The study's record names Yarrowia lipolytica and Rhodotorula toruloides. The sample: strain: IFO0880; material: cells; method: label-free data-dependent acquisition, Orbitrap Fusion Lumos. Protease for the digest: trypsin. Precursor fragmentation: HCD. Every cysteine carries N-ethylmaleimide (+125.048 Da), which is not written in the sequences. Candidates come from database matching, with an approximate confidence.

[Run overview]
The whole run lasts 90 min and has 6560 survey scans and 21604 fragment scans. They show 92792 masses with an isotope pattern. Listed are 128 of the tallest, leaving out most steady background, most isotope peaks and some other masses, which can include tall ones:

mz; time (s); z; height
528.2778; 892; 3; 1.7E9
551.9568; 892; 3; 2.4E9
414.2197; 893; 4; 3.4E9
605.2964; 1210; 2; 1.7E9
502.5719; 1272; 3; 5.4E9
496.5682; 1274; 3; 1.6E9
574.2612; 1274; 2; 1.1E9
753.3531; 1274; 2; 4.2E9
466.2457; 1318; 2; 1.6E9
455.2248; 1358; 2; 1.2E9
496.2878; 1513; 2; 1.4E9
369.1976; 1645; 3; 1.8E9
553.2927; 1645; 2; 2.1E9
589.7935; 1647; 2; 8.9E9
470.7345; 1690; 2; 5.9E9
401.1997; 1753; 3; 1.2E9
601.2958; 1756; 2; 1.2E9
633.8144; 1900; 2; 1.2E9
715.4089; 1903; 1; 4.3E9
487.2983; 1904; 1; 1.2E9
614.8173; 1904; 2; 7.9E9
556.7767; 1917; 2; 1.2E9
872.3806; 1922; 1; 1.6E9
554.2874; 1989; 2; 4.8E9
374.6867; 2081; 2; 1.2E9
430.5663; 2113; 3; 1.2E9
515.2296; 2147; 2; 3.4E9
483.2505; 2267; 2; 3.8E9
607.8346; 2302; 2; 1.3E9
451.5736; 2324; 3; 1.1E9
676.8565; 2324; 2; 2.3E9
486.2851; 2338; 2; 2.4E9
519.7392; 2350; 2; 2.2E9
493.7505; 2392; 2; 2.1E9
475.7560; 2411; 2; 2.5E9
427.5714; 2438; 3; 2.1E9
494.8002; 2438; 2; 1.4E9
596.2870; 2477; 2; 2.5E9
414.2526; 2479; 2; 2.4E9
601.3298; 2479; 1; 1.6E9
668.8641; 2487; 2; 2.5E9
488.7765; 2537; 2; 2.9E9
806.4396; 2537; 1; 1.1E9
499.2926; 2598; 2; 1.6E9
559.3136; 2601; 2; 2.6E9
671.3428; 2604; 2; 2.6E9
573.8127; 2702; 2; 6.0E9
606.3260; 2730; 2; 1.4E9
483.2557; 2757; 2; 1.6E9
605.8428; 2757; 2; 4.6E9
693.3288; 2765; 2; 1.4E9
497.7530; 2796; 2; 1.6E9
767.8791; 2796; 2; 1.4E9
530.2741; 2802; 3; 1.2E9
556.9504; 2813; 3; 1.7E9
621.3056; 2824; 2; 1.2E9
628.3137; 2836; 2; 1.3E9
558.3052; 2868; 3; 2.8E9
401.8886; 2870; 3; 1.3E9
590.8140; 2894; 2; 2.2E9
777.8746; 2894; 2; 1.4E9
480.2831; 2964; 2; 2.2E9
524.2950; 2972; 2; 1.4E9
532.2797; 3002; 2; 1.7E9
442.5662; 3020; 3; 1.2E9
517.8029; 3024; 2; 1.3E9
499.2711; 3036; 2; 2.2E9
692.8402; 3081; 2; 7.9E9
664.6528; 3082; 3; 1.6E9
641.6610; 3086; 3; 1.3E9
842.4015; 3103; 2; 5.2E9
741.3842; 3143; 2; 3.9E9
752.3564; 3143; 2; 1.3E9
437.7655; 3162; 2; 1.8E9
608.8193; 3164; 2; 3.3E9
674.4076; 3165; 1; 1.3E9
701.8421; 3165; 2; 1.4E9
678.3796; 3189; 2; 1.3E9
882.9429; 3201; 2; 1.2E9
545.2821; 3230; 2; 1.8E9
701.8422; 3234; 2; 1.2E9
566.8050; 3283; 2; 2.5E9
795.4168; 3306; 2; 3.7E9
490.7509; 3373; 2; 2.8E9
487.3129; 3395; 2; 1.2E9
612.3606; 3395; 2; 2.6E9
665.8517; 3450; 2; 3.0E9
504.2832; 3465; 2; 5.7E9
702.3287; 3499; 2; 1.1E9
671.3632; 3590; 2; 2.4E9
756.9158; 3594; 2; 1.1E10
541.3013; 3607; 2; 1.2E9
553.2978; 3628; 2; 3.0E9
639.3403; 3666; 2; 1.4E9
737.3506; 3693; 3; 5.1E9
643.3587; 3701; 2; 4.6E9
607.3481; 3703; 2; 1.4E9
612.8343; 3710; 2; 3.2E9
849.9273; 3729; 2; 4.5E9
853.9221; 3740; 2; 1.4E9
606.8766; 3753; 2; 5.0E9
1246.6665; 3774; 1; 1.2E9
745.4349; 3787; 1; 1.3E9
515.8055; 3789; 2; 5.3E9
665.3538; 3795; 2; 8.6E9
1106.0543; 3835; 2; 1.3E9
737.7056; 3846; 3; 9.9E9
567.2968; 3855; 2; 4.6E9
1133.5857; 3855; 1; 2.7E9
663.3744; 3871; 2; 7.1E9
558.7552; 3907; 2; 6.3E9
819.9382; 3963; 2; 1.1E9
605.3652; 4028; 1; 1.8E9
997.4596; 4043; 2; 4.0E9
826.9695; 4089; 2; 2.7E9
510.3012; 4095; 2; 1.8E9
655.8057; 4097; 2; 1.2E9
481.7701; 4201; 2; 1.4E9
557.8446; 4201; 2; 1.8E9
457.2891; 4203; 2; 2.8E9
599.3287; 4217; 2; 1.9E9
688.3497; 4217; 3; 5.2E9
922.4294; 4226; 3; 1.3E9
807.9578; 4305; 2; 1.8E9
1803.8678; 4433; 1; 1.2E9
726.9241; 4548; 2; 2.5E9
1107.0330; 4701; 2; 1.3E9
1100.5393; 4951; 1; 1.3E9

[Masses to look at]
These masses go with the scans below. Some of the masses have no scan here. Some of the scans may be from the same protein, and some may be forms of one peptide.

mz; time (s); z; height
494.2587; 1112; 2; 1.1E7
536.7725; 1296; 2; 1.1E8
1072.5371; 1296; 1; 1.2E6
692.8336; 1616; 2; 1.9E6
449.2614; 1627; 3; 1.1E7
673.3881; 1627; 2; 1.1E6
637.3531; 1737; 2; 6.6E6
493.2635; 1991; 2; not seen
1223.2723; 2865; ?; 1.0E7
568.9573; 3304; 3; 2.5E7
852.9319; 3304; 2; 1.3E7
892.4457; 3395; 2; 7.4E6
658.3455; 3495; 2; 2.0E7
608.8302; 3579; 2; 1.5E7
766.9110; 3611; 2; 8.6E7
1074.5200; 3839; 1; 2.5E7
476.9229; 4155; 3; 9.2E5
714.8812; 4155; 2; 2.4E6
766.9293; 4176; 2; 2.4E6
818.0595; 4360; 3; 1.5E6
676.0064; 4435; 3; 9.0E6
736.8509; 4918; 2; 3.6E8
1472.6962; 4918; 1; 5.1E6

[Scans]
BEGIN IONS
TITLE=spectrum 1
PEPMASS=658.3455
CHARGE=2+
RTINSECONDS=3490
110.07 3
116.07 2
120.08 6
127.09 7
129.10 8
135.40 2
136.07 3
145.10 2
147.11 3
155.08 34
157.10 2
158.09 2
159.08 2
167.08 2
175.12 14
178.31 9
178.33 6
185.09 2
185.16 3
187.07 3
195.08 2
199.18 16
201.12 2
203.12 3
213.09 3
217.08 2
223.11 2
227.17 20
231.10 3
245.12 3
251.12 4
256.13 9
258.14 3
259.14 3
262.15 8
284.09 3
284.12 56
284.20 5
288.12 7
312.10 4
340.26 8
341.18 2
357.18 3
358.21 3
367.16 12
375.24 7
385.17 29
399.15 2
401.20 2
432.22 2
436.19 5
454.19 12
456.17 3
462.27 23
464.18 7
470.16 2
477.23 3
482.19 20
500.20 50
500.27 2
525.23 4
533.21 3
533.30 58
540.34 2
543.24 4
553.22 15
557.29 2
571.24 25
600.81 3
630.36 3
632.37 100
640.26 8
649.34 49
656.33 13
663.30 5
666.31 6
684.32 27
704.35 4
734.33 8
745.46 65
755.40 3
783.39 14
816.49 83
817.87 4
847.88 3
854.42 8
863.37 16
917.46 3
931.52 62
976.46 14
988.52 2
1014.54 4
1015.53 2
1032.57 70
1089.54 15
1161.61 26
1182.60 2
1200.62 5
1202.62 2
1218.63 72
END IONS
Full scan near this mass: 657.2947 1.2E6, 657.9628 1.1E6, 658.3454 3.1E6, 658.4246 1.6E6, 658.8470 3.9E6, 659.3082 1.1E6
Matched peaks: y1 +R at 175.12, y2 +S at 262.15, y3 +L at 375.24, y4 +S at 462.27, y5 +A at 533.30, y6 +V at 632.37, y7 +I at 745.46, y8 +A at 816.49, y9 +D at 931.52, y10 +T at 1032.57, y11 +E at 1161.61, y12 +G at 1218.63, b2 +PG at 155.08, b3 +E at 284.12, b4 +T at 385.17, b5 +D at 500.20, b6 +A at 571.24, b7 +I at 684.32, b8 +V at 783.39, b9 +A at 854.42, y1-NH3 at 158.09, y2-NH3 at 245.12, y3-NH3 at 358.21, y12-H2O at 1200.62, y12-H2O++ at 600.81, b4-H2O at 367.16, b5-H2O at 482.19, b6-H2O at 553.22, b7-H2O at 666.31, a2 at 127.09, a3 at 256.13, a4 at 357.18, a6 at 543.24, a7 at 656.33, parent-H2O++ at 649.34, internal AS at 159.08, internal GE at 187.07, internal SL at 201.12, internal ET-H2O at 213.09, internal TD at 217.08, internal ET at 231.10, internal VAS at 258.14, internal AIV at 284.20, internal GET at 288.12, internal TDAI at 401.20
Rank 1: PGETDAIVASLSR
How sure: 99%
Source protein: histidine kinase (FGENESH: predicted gene_12.203, A0A0K3CNB3)

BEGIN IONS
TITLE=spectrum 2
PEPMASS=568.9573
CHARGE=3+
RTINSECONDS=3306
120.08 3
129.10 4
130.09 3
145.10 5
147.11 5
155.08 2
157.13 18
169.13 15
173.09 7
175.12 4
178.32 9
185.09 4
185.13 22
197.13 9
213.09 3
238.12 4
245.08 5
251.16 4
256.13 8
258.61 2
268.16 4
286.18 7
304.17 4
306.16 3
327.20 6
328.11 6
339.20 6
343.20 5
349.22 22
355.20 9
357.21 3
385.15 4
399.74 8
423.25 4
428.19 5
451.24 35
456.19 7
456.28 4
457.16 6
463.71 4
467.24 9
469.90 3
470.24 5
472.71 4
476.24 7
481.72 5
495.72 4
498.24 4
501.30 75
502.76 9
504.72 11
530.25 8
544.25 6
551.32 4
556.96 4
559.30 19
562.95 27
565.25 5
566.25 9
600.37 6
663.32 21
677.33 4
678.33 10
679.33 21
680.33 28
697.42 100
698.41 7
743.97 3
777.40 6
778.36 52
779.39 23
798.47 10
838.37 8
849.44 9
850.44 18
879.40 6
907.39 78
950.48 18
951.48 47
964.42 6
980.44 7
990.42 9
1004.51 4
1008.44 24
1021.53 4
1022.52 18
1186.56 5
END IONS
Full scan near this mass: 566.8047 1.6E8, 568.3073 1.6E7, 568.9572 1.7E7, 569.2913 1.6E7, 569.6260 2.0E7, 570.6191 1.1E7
Matched peaks: y1 +K at 147.11, y5 at 501.30, y5++ at 251.16, y6 +V at 600.37, y7 +P at 697.42, y7++ at 349.22, y8 +T at 798.47, y8++ at 399.74, b2 +RF at 304.17, b3 +F at 451.24, b5 +PD at 663.32, b6 +D at 778.36, b7 +E at 907.39, b8 +T at 1008.44, b8++ at 504.72, y1-H2O at 129.10, y1-NH3 at 130.09, b8-H2O at 990.42, b8-H2O++ at 495.72, b9-H2O++ at 544.25, b10-H2O at 1186.56, a3 at 423.25, a7 at 879.40, parent-H2O+++ at 562.95, internal PV-CO at 169.13, internal PS at 185.09, internal PV at 197.13, internal PD at 213.09, internal PSA-H2O at 238.12, internal DE at 245.08, internal PSA at 256.13, internal PDD at 328.11, internal VPSA at 355.20, internal PDDE at 457.16, internal PVPSAV at 551.32, imm(F) at 120.08
Rank 1: RFFPDDETPVPSAVK
How sure: 99%
Source protein: RHTO0S08e00166g1_1 (RHTO0S_08e00166g, A0A061B8W7)

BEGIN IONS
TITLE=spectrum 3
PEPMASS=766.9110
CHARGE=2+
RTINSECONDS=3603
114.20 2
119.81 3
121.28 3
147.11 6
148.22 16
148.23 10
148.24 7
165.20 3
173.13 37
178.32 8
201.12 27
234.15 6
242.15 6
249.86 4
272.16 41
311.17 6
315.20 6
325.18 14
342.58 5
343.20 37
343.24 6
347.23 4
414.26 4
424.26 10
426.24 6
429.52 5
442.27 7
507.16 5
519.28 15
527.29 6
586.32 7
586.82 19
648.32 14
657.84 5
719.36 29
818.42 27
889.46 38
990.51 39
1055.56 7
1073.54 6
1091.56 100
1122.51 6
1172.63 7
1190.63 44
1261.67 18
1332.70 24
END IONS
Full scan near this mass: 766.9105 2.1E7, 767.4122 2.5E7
Matched peaks: y1 +K at 147.11, y2 +S at 234.15, y3 +L at 347.23, y5 +GD at 519.28, y6 +E at 648.32, y7 +A at 719.36, y8 +V at 818.42, y9 +A at 889.46, y10 +T at 990.51, y11 +T at 1091.56, y12 +V at 1190.63, y13 +A at 1261.67, y14 +A at 1332.70, b2 +SI at 201.12, b3 +A at 272.16, b4 +A at 343.20, b5 +V at 442.27, y11-H2O at 1073.54, y12-H2O at 1172.63, y12-H2O++ at 586.82, y14-H2O++ at 657.84, b4-H2O at 325.18, b5-H2O at 424.26, a2 at 173.13, a4 at 315.20, internal AAV at 242.15
Rank 1: SIAAVTTAVAEGDLSK
How sure: 99%
Source protein: histidine kinase (FGENESH: predicted gene_12.203, A0A0K3CNB3)

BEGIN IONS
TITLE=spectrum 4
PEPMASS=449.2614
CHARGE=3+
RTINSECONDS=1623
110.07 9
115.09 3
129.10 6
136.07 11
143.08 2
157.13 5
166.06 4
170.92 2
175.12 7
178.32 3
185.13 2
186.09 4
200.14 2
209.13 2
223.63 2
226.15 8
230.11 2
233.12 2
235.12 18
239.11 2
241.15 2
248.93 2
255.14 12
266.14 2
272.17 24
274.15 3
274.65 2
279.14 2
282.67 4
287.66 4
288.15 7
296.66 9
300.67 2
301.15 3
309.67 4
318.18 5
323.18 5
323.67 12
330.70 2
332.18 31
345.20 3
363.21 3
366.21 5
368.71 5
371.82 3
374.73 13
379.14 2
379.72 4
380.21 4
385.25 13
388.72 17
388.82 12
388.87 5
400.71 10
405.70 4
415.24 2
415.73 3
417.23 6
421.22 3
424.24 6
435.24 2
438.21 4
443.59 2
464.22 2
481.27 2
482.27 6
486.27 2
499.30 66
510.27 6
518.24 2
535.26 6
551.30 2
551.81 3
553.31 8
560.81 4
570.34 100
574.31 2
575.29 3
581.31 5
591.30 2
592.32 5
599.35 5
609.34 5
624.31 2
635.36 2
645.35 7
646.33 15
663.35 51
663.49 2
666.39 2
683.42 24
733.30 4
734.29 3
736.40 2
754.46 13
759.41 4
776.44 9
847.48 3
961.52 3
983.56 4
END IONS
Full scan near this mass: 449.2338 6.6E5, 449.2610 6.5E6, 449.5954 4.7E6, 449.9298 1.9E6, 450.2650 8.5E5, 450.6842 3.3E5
Matched peaks: y1 +R at 175.12, y2 +P at 272.17, y3 +L at 385.25, y4 +N at 499.30, y5 +A at 570.34, y6 +L at 683.42, y7 +A at 754.46, y9 +TQ at 983.56, y10++ +H at 560.81, y11++ +P at 609.34, b2 +KP at 226.15, b3 +H at 363.21, b5 +TQ at 592.32, b5++ at 296.66, b6 +A at 663.35, b6++ at 332.18, b7 +L at 776.44, b7++ at 388.72, b8 +A at 847.48, b8++ at 424.24, b9 +N at 961.52, b9++ at 481.27, y2-NH3 at 255.14, y4-NH3 at 482.27, y5-NH3 at 553.31, y6-NH3 at 666.39, y10-H2O++ at 551.81, b2-NH3 at 209.13, b3-H2O at 345.20, b4-H2O++ at 223.63, b5-H2O at 574.31, b5-NH3 at 575.29, b5-H2O++ at 287.66, b5-NH3++ at 288.15, b6-H2O at 645.35, b6-NH3 at 646.33, b6-H2O++ at 323.18, b6-NH3++ at 323.67, b7-NH3 at 759.41, b7-H2O++ at 379.72, b7-NH3++ at 380.21, b8-H2O++ at 415.24, b8-NH3++ at 415.73, a6 at 635.36, parent-NH3+++ at 443.59, internal AL-CO at 157.13, internal AL at 185.13, internal AN at 186.09, internal TQ at 230.11, internal PH at 235.12, internal HT at 239.11, internal TQA at 301.15, internal HTQA at 438.21, internal PHTQ at 464.22, internal PHTQA at 535.26, imm(H) at 110.07
Rank 1: KPHTQALANLPR
How sure: 99%
Source protein: Complex 1 LYR protein domain-containing protein (FGENESH: predicted gene_8.187, A0A0K3CMS8)

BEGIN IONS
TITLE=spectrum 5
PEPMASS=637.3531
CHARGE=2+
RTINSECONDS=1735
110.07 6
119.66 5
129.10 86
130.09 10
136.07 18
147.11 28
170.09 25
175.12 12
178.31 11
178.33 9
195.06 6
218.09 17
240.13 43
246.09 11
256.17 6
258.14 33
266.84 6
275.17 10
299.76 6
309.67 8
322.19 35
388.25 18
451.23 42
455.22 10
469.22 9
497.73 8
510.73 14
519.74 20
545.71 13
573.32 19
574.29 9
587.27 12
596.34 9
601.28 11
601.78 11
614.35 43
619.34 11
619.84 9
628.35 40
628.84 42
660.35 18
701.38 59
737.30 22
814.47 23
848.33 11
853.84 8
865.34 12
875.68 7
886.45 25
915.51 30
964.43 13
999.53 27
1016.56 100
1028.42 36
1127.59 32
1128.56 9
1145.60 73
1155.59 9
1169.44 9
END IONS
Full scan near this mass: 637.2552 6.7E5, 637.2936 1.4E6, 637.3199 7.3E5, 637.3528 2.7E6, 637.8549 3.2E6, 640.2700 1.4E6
Matched peaks: y1 +K at 147.11, y2 +Q at 275.17, y3 +L at 388.25, y5 +PE at 614.35, y6 +S at 701.38, y7 +L at 814.47, y8 +T at 915.51, y9 +T at 1016.56, y10 +E at 1145.60, b2 +KE at 258.14, b5 +TTL at 573.32, b6 +S at 660.35, b8 +PE at 886.45, b9 +L at 999.53, b10 +Q at 1127.59, y1-H2O at 129.10, y1-NH3 at 130.09, y5-H2O at 596.34, y10-NH3 at 1128.56, b2-H2O at 240.13, parent-H2O++ at 628.35, parent-NH3++ at 628.84
Rank 1: KETTLSPELQK
How sure: 99%
Source protein: P-loop containing nucleoside triphosphate hydrolase protein (FGENESH: predicted gene_2.154, A0A0K3C5Z9)

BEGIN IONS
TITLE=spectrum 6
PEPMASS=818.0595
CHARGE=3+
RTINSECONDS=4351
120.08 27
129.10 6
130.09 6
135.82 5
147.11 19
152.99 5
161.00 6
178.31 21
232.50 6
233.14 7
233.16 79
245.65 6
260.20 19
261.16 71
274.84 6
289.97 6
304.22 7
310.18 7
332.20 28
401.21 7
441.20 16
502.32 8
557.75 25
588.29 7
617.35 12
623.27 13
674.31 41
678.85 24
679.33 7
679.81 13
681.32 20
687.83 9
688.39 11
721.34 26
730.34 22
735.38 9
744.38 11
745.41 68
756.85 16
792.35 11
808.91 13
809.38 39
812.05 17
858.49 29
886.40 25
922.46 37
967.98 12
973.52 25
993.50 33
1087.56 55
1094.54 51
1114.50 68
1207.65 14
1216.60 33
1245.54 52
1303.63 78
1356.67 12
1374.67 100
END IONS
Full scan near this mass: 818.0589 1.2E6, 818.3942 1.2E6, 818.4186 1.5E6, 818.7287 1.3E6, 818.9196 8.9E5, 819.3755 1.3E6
Matched peaks: y1 +K at 147.11, y2 +Y at 310.18, y5 +NQE at 681.32, y6 +Q at 809.38, y7 +L at 922.46, y8 +A at 993.50, y9 +T at 1094.54, b6 at 674.31, b8 +PD at 886.40, b10 +LD at 1114.50, b10++ at 557.75, b11 +M at 1245.54, b11++ at 623.27, b12++ +L at 679.81, b13++ +T at 730.34, y1-H2O at 129.10, y1-NH3 at 130.09, y6-NH3 at 792.35, b13-H2O++ at 721.34, b14-H2O++ at 756.85, parent-H2O+++ at 812.05, internal PDLD at 441.20
Rank 1: RASTEEPDLDMLTALQNQEYK
How sure: 99%
Source protein: Cytochrome P450 (FGENESH: predicted gene_3.89, A0A0K3CAX2)
Likely interfering peptide: FLASENDLGADLELK [z=2] - y2 at 260.20, b2 at 261.16, b3 at 332.20, y4 at 502.32, y5 at 617.35, y6 at 688.39, y7 at 745.41, y8 at 858.49, y9 at 973.52, y10 at 1087.56, y11 at 1216.60, y12 at 1303.63, y13 at 1374.67

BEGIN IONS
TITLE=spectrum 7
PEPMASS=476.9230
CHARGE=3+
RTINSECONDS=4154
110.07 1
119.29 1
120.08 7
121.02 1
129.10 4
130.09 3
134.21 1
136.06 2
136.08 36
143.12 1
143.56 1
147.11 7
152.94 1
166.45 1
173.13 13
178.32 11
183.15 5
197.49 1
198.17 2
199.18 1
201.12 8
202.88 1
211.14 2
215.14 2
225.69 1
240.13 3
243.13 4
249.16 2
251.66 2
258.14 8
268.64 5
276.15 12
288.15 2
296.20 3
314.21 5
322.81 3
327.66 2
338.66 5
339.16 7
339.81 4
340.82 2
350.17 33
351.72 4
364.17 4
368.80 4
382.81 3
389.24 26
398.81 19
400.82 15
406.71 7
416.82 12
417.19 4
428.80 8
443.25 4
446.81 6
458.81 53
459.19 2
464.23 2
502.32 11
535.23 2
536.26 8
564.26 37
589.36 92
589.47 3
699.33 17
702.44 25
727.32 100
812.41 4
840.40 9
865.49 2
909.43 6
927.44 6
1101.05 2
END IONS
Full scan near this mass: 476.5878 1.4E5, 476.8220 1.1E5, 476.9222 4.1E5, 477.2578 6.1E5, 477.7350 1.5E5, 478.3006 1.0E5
Matched peaks: y1 +K at 147.11, y2 +E at 276.15, y3 +L at 389.24, y4 +I at 502.32, y4++ at 251.66, y5 +S at 589.36, y6 +I at 702.44, y6++ at 351.72, y7 +Y at 865.49, b2 +MR at 288.15, b3 +E at 417.19, b4 +F at 564.26, b5 +Y at 727.32, b5++ at 364.17, b6 +I at 840.40, b7 +S at 927.44, b7++ at 464.23, y1-H2O at 129.10, y1-NH3 at 130.09, y2-H2O at 258.14, b2-NH3++ at 136.06, b7-H2O at 909.43, a4 at 536.26, a5 at 699.33, a6 at 812.41, internal IS-CO at 173.13, internal IS at 201.12, internal LE-CO at 215.14, internal LE at 243.13, internal ISI-H2O at 296.20, internal ISI at 314.21, internal SILE at 443.25, imm(F) at 120.08, imm(Y) at 136.08
Rank 1: MREFYISILEK
How sure: 99%
Source protein: Cytochrome P450 (FGENESH: predicted gene_3.89, A0A0K3CAX2)

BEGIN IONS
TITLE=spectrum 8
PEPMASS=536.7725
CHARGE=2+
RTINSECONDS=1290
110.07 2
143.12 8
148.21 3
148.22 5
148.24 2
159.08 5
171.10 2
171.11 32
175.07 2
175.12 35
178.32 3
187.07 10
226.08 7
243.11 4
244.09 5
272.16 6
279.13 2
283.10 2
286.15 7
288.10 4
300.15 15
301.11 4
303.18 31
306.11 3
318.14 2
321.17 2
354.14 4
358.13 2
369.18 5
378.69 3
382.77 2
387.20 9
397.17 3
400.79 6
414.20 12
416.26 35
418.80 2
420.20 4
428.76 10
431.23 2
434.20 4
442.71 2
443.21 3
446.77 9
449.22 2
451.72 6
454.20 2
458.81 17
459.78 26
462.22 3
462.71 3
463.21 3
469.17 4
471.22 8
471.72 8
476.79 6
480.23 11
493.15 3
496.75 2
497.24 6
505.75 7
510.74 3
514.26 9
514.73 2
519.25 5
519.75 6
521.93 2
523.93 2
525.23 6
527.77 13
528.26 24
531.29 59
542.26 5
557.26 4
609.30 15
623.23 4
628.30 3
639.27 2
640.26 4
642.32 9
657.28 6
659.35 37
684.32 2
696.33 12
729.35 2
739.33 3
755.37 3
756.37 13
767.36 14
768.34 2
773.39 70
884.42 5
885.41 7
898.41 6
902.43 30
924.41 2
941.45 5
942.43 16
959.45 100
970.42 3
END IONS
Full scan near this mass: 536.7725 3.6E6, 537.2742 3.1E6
Matched peaks: y1 +R at 175.12, y2 +Q at 303.18, y3 +L at 416.26, y4 +D at 531.29, y5 +Q at 659.35, y6 +N at 773.39, y6++ at 387.20, y7 +E at 902.43, y7++ at 451.72, y8 +G at 959.45, y8++ at 480.23, b2 +LG at 171.11, b3 +E at 300.15, b4 +N at 414.20, b5 +Q at 542.26, b6 +D at 657.28, y2-NH3 at 286.15, y4-NH3 at 514.26, y5-NH3 at 642.32, y5-H2O++ at 321.17, y6-H2O at 755.37, y6-NH3 at 756.37, y6-NH3++ at 378.69, y7-H2O at 884.42, y7-NH3 at 885.41, y7-H2O++ at 442.71, y7-NH3++ at 443.21, y8-H2O at 941.45, y8-NH3 at 942.43, y8-H2O++ at 471.22, y8-NH3++ at 471.72, b4-NH3 at 397.17, b5-NH3 at 525.23, b6-H2O at 639.27, b6-NH3 at 640.26, a2 at 143.12, a3 at 272.16, parent-H2O++ at 527.77, parent-NH3++ at 528.26, internal GE-CO at 159.08, internal GE at 187.07, internal EN-H2O at 226.08, internal NQ at 243.11, internal EN at 244.09, internal GEN-H2O at 283.10, internal GEN at 301.11, internal NQD at 358.13
Rank 1: LGENQDLQR
How sure: 99%
Source protein: Cytochrome P450 (FGENESH: predicted gene_3.89, A0A0K3CAX2)

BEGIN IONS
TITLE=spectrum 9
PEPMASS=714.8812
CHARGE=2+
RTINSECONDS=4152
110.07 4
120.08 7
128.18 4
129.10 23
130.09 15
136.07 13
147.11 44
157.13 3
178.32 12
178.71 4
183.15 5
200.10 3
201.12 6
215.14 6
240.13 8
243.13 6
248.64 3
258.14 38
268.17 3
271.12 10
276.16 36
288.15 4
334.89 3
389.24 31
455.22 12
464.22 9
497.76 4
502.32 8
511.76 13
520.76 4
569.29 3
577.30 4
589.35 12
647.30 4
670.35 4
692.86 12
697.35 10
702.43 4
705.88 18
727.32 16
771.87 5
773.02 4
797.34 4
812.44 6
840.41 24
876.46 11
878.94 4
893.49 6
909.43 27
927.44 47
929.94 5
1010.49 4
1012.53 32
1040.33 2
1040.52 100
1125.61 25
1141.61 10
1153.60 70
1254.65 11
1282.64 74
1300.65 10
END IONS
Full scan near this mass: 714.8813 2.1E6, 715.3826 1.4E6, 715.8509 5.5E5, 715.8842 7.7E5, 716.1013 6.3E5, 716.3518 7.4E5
Same neutral mass as scan 7, at another charge and at about the same time. Recurring here: scan 7's b7, b7++, y1, y2, y3, y4, y5 and y6.
Matched peaks: y1 +K at 147.11, y2 +E at 276.16, y3 +L at 389.24, y4 +I at 502.32, y5 +S at 589.35, y6 +I at 702.43, y9 +EFY at 1141.61, b2 +MR at 288.15, b5 +EFY at 727.32, b6 +I at 840.41, b7 +S at 927.44, b7++ at 464.22, b8 +I at 1040.52, b8++ at 520.76, b9 +L at 1153.60, b10 +E at 1282.64, y1-H2O at 129.10, y1-NH3 at 130.09, y2-H2O at 258.14, b2-NH3 at 271.12, b7-H2O at 909.43, b7-H2O++ at 455.22, b8-H2O++ at 511.76, a8 at 1012.53, a9 at 1125.61, a10 at 1254.65, parent-H2O++ at 705.88, internal IS at 201.12, internal LE-CO at 215.14, internal LE at 243.13, imm(F) at 120.08, imm(Y) at 136.07
Rank 1: MREFYISILEK
How sure: 99%
Source protein: Cytochrome P450 (FGENESH: predicted gene_3.89, A0A0K3CAX2)

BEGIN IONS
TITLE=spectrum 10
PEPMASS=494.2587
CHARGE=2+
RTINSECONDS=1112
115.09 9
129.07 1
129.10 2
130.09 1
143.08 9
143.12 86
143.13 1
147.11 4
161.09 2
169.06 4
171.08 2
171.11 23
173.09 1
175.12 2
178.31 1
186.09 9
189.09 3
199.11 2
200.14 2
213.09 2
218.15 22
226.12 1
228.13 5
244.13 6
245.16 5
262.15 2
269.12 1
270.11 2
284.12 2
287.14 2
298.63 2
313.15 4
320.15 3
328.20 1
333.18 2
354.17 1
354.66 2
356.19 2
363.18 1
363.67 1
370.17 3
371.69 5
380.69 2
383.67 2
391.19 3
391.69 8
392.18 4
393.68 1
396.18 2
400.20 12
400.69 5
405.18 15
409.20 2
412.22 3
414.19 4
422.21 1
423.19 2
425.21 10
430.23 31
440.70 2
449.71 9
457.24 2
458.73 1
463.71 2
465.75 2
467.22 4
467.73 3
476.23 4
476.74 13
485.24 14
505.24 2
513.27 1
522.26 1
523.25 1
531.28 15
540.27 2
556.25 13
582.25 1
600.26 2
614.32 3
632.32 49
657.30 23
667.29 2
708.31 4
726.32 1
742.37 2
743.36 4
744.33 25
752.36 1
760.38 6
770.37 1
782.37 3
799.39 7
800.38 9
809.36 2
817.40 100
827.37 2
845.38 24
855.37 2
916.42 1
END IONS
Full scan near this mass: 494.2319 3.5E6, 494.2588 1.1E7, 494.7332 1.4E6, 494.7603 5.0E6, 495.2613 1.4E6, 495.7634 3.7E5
Matched peaks: y1 +K at 147.11, y2 +A at 218.15, y3 +D at 333.18, y4 +P at 430.23, y5 +T at 531.28, y6 +T at 632.32, y7 +Q at 760.38, y7++ at 380.69, y8 +G at 817.40, y8++ at 409.20, y9++ +I at 465.75, b2 +GI at 171.11, b3 +G at 228.13, b4 +Q at 356.19, b5 +T at 457.24, b8 +TPD at 770.37, y1-H2O at 129.10, y1-NH3 at 130.09, y4-H2O at 412.22, y5-H2O at 513.27, y6-H2O at 614.32, y7-H2O at 742.37, y7-NH3 at 743.36, y7-H2O++ at 371.69, y8-H2O at 799.39, y8-NH3 at 800.38, y8-H2O++ at 400.20, y8-NH3++ at 400.69, b6-H2O at 540.27, b8-H2O at 752.36, a2 at 143.12, a3 at 200.14, a4 at 328.20, internal GQ at 186.09, internal TP at 199.11, internal PD at 213.09, internal GQT-H2O at 269.12, internal PDA at 284.12, internal GQT at 287.14
Rank 1: GIGQTTPDAK
How sure: 99%
Source protein: P-loop containing nucleoside triphosphate hydrolase protein (FGENESH: predicted gene_2.154, A0A0K3C5Z9)
Likely interfering peptide: AATSTMYSR [z=2] - b2 at 143.08, y1 at 175.12, b3 at 244.13, y2 at 262.15, y3 at 425.21, y4 at 556.25, y5 at 657.30, y6 at 744.33, y7 at 845.38, y8 at 916.42

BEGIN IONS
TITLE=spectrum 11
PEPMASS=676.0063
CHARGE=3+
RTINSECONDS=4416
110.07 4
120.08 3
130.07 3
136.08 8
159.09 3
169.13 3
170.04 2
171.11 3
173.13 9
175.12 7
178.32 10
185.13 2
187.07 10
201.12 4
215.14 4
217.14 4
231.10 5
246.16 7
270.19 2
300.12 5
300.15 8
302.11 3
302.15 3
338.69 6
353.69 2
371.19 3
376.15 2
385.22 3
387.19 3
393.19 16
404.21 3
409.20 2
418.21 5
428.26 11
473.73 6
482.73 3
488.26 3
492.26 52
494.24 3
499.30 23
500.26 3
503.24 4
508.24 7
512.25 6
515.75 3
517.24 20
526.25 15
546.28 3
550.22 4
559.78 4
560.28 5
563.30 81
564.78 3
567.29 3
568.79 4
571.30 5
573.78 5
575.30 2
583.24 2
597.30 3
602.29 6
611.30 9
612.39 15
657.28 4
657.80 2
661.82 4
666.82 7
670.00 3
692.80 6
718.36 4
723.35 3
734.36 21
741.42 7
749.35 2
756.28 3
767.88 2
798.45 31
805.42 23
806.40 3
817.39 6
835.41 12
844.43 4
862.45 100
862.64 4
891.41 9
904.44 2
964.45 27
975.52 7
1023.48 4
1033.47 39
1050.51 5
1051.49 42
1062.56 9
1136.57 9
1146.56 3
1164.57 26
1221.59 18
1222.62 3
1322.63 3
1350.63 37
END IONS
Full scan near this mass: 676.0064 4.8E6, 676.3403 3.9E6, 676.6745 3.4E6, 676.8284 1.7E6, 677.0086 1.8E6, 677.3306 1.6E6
Matched peaks: y1 +R at 175.12, y2 +A at 246.16, y3 +M[+15.9949] at 393.19, y4 +V at 492.26, y5 +A at 563.30, y6++ +L at 338.69, y7 +E at 805.42, y8 +G at 862.45, y9 +L at 975.52, y10 +S at 1062.56, b2 +LR at 270.19, b3 +D at 385.22, b4 +W at 571.30, b5 +Y at 734.36, b6 +T at 835.41, b6++ at 418.21, b7 +E at 964.45, b7++ at 482.73, b8 +S at 1051.49, b8++ at 526.25, b9 +L at 1164.57, b10 +G at 1221.59, b10++ at 611.30, b11 +E at 1350.63, b13++ +LA at 767.88, y4-CH4SO at 428.26, y5-CH4SO at 499.30, y6-CH4SO at 612.39, y7-CH4SO at 741.42, y8-CH4SO at 798.45, y8-H2O at 844.43, b6-H2O at 817.39, b6-H2O++ at 409.20, b7-H2O++ at 473.73, b8-H2O at 1033.47, b8-H2O++ at 517.24, b9-H2O at 1146.56, b9-H2O++ at 573.78, b10-H2O++ at 602.29, b11-H2O++ at 666.82, a9 at 1136.57, a11 at 1322.63, parent-H2O+++ at 670.00, internal LG at 171.11, internal SL-CO at 173.13, internal LA at 185.13, internal GE at 187.07, internal SL at 201.12, internal TE at 231.10, internal LGE at 300.15, internal DW at 302.11, internal GELA at 371.19, internal ESLG at 387.19, imm(Y) at 136.08, imm(W) at 159.09
Rank 1: LRDWYTESLGELAVM[+15.9949]AR
How sure: 99%
Source protein: Complex 1 LYR protein domain-containing protein (FGENESH: predicted gene_8.187, A0A0K3CMS8)

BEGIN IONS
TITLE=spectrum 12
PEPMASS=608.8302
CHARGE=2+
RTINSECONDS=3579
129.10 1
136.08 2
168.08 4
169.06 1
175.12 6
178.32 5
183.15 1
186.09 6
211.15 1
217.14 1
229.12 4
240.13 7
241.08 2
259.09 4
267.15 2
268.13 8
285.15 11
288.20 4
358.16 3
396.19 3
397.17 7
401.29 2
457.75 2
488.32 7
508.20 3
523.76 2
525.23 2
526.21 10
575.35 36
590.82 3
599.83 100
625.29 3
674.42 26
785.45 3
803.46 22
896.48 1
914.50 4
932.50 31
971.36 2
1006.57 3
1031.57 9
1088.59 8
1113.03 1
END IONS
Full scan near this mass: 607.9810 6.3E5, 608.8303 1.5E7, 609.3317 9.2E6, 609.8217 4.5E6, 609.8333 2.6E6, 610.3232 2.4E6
Matched peaks: y1 +R at 175.12, y2 +L at 288.20, y3 +L at 401.29, y4 +S at 488.32, y5 +S at 575.35, y6 +V at 674.42, y7 +E at 803.46, y8 +E at 932.50, y9 +V at 1031.57, y10 +G at 1088.59, b2 +QG at 186.09, b3 +V at 285.15, y7-H2O at 785.45, y8-H2O at 914.50, y8-H2O++ at 457.75, b2-H2O at 168.08, b2-NH3 at 169.06, b3-H2O at 267.15, b3-NH3 at 268.13, b4-H2O at 396.19, b4-NH3 at 397.17, b5-H2O at 525.23, b5-NH3 at 526.21, b6-NH3 at 625.29, parent-H2O++ at 599.83, internal VE at 229.12, internal EE-H2O at 241.08, internal EE at 259.09, internal VEE at 358.16
Rank 1: QGVEEVSSLLR
How sure: 99%
Source protein: BD-FAE-like domain-containing protein (AAT19DRAFT_10688, A0A2S9ZZF1)

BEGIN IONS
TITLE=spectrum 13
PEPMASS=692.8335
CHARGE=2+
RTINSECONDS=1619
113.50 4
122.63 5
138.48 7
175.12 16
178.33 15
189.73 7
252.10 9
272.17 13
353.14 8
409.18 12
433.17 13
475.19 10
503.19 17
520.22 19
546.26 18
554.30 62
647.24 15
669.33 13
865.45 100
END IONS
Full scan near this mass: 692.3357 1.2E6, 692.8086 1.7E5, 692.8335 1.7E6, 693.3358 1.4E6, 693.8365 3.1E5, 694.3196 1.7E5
Matched peaks: y1 +R at 175.12, y2 +P at 272.17, y5 +PAN at 554.30, y6 +D at 669.33, y8 +PV at 865.45, b6 at 520.22, b6-NH3 at 503.19
Rank 1: YGGGGQPVDPANPR
How sure: 90%
Source protein: Complex 1 LYR protein domain-containing protein (FGENESH: predicted gene_8.187, A0A0K3CMS8)

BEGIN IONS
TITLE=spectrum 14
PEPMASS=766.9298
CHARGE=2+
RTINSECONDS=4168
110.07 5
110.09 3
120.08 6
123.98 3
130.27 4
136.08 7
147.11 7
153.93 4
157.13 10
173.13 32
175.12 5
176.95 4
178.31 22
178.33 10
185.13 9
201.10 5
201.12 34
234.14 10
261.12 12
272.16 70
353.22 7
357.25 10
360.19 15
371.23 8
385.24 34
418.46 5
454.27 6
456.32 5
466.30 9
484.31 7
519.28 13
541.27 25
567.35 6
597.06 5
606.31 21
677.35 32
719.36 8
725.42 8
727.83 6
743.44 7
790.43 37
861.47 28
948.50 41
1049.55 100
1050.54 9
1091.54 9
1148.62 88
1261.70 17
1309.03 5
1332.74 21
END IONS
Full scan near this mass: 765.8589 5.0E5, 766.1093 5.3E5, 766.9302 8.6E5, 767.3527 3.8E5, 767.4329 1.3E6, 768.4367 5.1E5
Matched peaks: y1 +K at 147.11, y2 +S at 234.14, y5 +GDL at 519.28, y6 +S at 606.31, y7 +A at 677.35, y8 +I at 790.43, y9 +A at 861.47, y10 +S at 948.50, y11 +T at 1049.55, y12 +V at 1148.62, y13 +I at 1261.70, y14 +A at 1332.74, b2 +SI at 201.12, b3 +A at 272.16, b4 +I at 385.24, b5 +V at 484.31, b5-H2O at 466.30, b6-H2O at 567.35, b8-H2O at 725.42, a2 at 173.13, a4 at 357.25, a5 at 456.32, internal IA-CO at 157.13, internal IA at 185.13
Rank 1: SIAIVTSAIASGDLSK
How sure: 99%
Source protein: histidine kinase (FGENESH: predicted gene_12.203, A0A0K3CNB3)

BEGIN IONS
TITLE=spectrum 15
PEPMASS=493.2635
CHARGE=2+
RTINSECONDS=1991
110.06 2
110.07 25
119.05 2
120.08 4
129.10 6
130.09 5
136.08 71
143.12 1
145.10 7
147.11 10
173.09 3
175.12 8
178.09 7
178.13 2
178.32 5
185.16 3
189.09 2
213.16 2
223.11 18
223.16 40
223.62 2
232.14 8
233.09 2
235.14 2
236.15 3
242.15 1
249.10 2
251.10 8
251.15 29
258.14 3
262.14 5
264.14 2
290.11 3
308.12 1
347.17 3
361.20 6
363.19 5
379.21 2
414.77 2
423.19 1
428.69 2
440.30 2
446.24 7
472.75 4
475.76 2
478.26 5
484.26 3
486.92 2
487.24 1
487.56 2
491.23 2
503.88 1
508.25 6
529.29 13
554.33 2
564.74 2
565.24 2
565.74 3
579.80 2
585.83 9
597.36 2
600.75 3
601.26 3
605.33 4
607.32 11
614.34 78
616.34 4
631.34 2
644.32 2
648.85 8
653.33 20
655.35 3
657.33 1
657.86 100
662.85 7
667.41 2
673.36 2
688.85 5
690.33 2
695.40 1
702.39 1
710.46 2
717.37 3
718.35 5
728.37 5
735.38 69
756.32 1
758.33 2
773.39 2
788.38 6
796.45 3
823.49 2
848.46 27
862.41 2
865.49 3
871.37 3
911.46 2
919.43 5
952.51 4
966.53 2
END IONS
Matched peaks: y1 +R at 175.12, y4 +FGE at 508.25, y5 +V at 607.32, y6 +Q at 735.38, y7 +I at 848.46, b2 +HI at 251.15, b3 +Q at 379.21, y4-NH3 at 491.23, y6-H2O at 717.37, y6-NH3 at 718.35, b3-H2O at 361.20, a2 at 223.16, parent-H2O++ at 484.26, imm(H) at 110.07, imm(F) at 120.08
Rank 1: HIQVFGER
How sure: 80%
Source protein: Glyceraldehyde-3-phosphate dehydrogenase (GPD, Q6CCU7, Yarrowia lipolytica), if the peptide is right

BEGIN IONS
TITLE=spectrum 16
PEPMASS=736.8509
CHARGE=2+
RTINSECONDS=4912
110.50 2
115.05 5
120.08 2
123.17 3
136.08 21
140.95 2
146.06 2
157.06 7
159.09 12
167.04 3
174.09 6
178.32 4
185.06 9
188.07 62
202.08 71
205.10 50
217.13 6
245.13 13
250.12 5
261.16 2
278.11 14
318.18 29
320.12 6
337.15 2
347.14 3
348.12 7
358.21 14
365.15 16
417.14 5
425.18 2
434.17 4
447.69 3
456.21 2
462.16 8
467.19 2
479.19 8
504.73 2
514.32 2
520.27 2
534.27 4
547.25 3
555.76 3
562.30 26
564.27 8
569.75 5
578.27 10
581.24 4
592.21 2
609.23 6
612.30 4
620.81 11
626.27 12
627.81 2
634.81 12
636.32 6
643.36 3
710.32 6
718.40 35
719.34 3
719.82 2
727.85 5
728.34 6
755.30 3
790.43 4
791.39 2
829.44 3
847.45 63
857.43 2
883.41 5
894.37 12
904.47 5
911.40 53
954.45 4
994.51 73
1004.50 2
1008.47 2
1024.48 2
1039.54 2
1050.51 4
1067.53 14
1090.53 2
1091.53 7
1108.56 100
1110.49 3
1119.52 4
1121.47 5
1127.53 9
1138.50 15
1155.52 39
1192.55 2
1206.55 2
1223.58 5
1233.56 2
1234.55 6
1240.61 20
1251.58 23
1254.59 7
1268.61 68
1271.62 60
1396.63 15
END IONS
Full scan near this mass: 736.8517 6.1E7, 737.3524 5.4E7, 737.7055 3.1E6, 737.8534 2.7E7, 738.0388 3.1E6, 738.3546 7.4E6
Matched peaks: y1 +W at 205.10, y2 +L at 318.18, y4 +PF at 562.30, y5 +R at 718.40, y6 +E at 847.45, y7 +F at 994.51, y8 +N at 1108.56, y9 +Y at 1271.62, y9++ at 636.32, b2 +SN at 202.08, b3 +Y at 365.15, b4 +N at 479.19, b6 +FE at 755.30, b7 +R at 911.40, b7++ at 456.21, b8++ +P at 504.73, b9 +F at 1155.52, b9++ at 578.27, b10 +L at 1268.61, b10++ at 634.81, y6-H2O at 829.44, y8-NH3 at 1091.53, y9-NH3 at 1254.59, b2-NH3 at 185.06, b3-H2O at 347.14, b3-NH3 at 348.12, b4-NH3 at 462.16, b5-NH3 at 609.23, b7-NH3 at 894.37, b7-NH3++ at 447.69, b9-NH3 at 1138.50, b9-NH3++ at 569.75, b10-NH3 at 1251.58, a2 at 174.09, a3 at 337.15, a7 at 883.41, a9 at 1127.53, a10 at 1240.61, parent-H2O++ at 727.85, parent-NH3++ at 728.34, internal PF-CO at 217.13, internal PF at 245.13, internal NY-CO at 250.12, internal FL at 261.16, internal NY at 278.11, internal PFL at 358.21, internal YNF at 425.18, internal RPFL at 514.32, imm(F) at 120.08, imm(Y) at 136.08, imm(W) at 159.09
Rank 1: SNYNFERPFLW
How sure: 99%
Source protein: GTP-binding nuclear protein (AAT19DRAFT_8534, A0A061AIQ2)

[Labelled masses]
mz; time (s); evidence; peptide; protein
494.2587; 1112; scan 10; GIGQTTPDAK; P-loop containing nucleoside triphosphate hydrolase protein (A0A0K3C5Z9)
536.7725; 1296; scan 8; LGENQDLQR; Cytochrome P450 (A0A0K3CAX2)
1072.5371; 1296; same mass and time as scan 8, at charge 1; LGENQDLQR; Cytochrome P450 (A0A0K3CAX2)
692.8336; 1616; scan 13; YGGGGQPVDPANPR; Complex 1 LYR protein domain-containing protein (A0A0K3CMS8)
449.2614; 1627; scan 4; KPHTQALANLPR; Complex 1 LYR protein domain-containing protein (A0A0K3CMS8)
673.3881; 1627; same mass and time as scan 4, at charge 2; KPHTQALANLPR; Complex 1 LYR protein domain-containing protein (A0A0K3CMS8)
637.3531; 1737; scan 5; KETTLSPELQK; P-loop containing nucleoside triphosphate hydrolase protein (A0A0K3C5Z9)
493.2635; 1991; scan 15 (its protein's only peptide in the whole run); HIQVFGER (uncertain); GPD, if the peptide is right (rests on one peptide)
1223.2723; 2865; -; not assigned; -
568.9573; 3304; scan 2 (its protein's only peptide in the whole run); RFFPDDETPVPSAVK; RHTO0S08e00166g1_1 (A0A061B8W7) (rests on one peptide)
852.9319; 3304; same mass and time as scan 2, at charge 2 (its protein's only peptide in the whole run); RFFPDDETPVPSAVK; RHTO0S08e00166g1_1 (A0A061B8W7) (rests on one peptide)
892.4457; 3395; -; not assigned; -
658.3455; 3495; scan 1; PGETDAIVASLSR; histidine kinase (A0A0K3CNB3)
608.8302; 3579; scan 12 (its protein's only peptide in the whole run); QGVEEVSSLLR; BD-FAE-like domain-containing protein (A0A2S9ZZF1) (rests on one peptide)
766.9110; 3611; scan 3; SIAAVTTAVAEGDLSK; histidine kinase (A0A0K3CNB3)
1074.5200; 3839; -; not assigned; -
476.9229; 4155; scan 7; MREFYISILEK; Cytochrome P450 (A0A0K3CAX2)
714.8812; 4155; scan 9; MREFYISILEK; Cytochrome P450 (A0A0K3CAX2)
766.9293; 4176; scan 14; SIAIVTSAIASGDLSK; histidine kinase (A0A0K3CNB3)
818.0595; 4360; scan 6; RASTEEPDLDMLTALQNQEYK; Cytochrome P450 (A0A0K3CAX2)
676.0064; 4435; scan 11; LRDWYTESLGELAVM[+15.9949]AR; Complex 1 LYR protein domain-containing protein (A0A0K3CMS8)
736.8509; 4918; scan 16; SNYNFERPFLW; GTP-binding nuclear protein (A0A061AIQ2)
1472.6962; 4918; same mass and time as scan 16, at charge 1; SNYNFERPFLW; GTP-binding nuclear protein (A0A061AIQ2)

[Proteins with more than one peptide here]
- Scans 1, 3 and 14: 3 peptides of histidine kinase (FGENESH: predicted gene_12.203, A0A0K3CNB3). These scans cover residues 147-159, 360-375 and 544-559 of its 1301 residues.
- Scans 4, 11 and 13: 3 peptides of Complex 1 LYR protein domain-containing protein (FGENESH: predicted gene_8.187, A0A0K3CMS8). These scans cover residues 3-14, 116-132 and 167-180 of its 184 residues.
- Scans 5 and 10: 2 peptides of P-loop containing nucleoside triphosphate hydrolase protein (FGENESH: predicted gene_2.154, A0A0K3C5Z9). These scans cover residues 270-279 and 289-299 of its 319 residues.
- Scans 6, 7, 8 and 9: 3 peptides of Cytochrome P450 (FGENESH: predicted gene_3.89, A0A0K3CAX2). These scans cover residues 244-254, 256-276 and 312-320 of its 535 residues.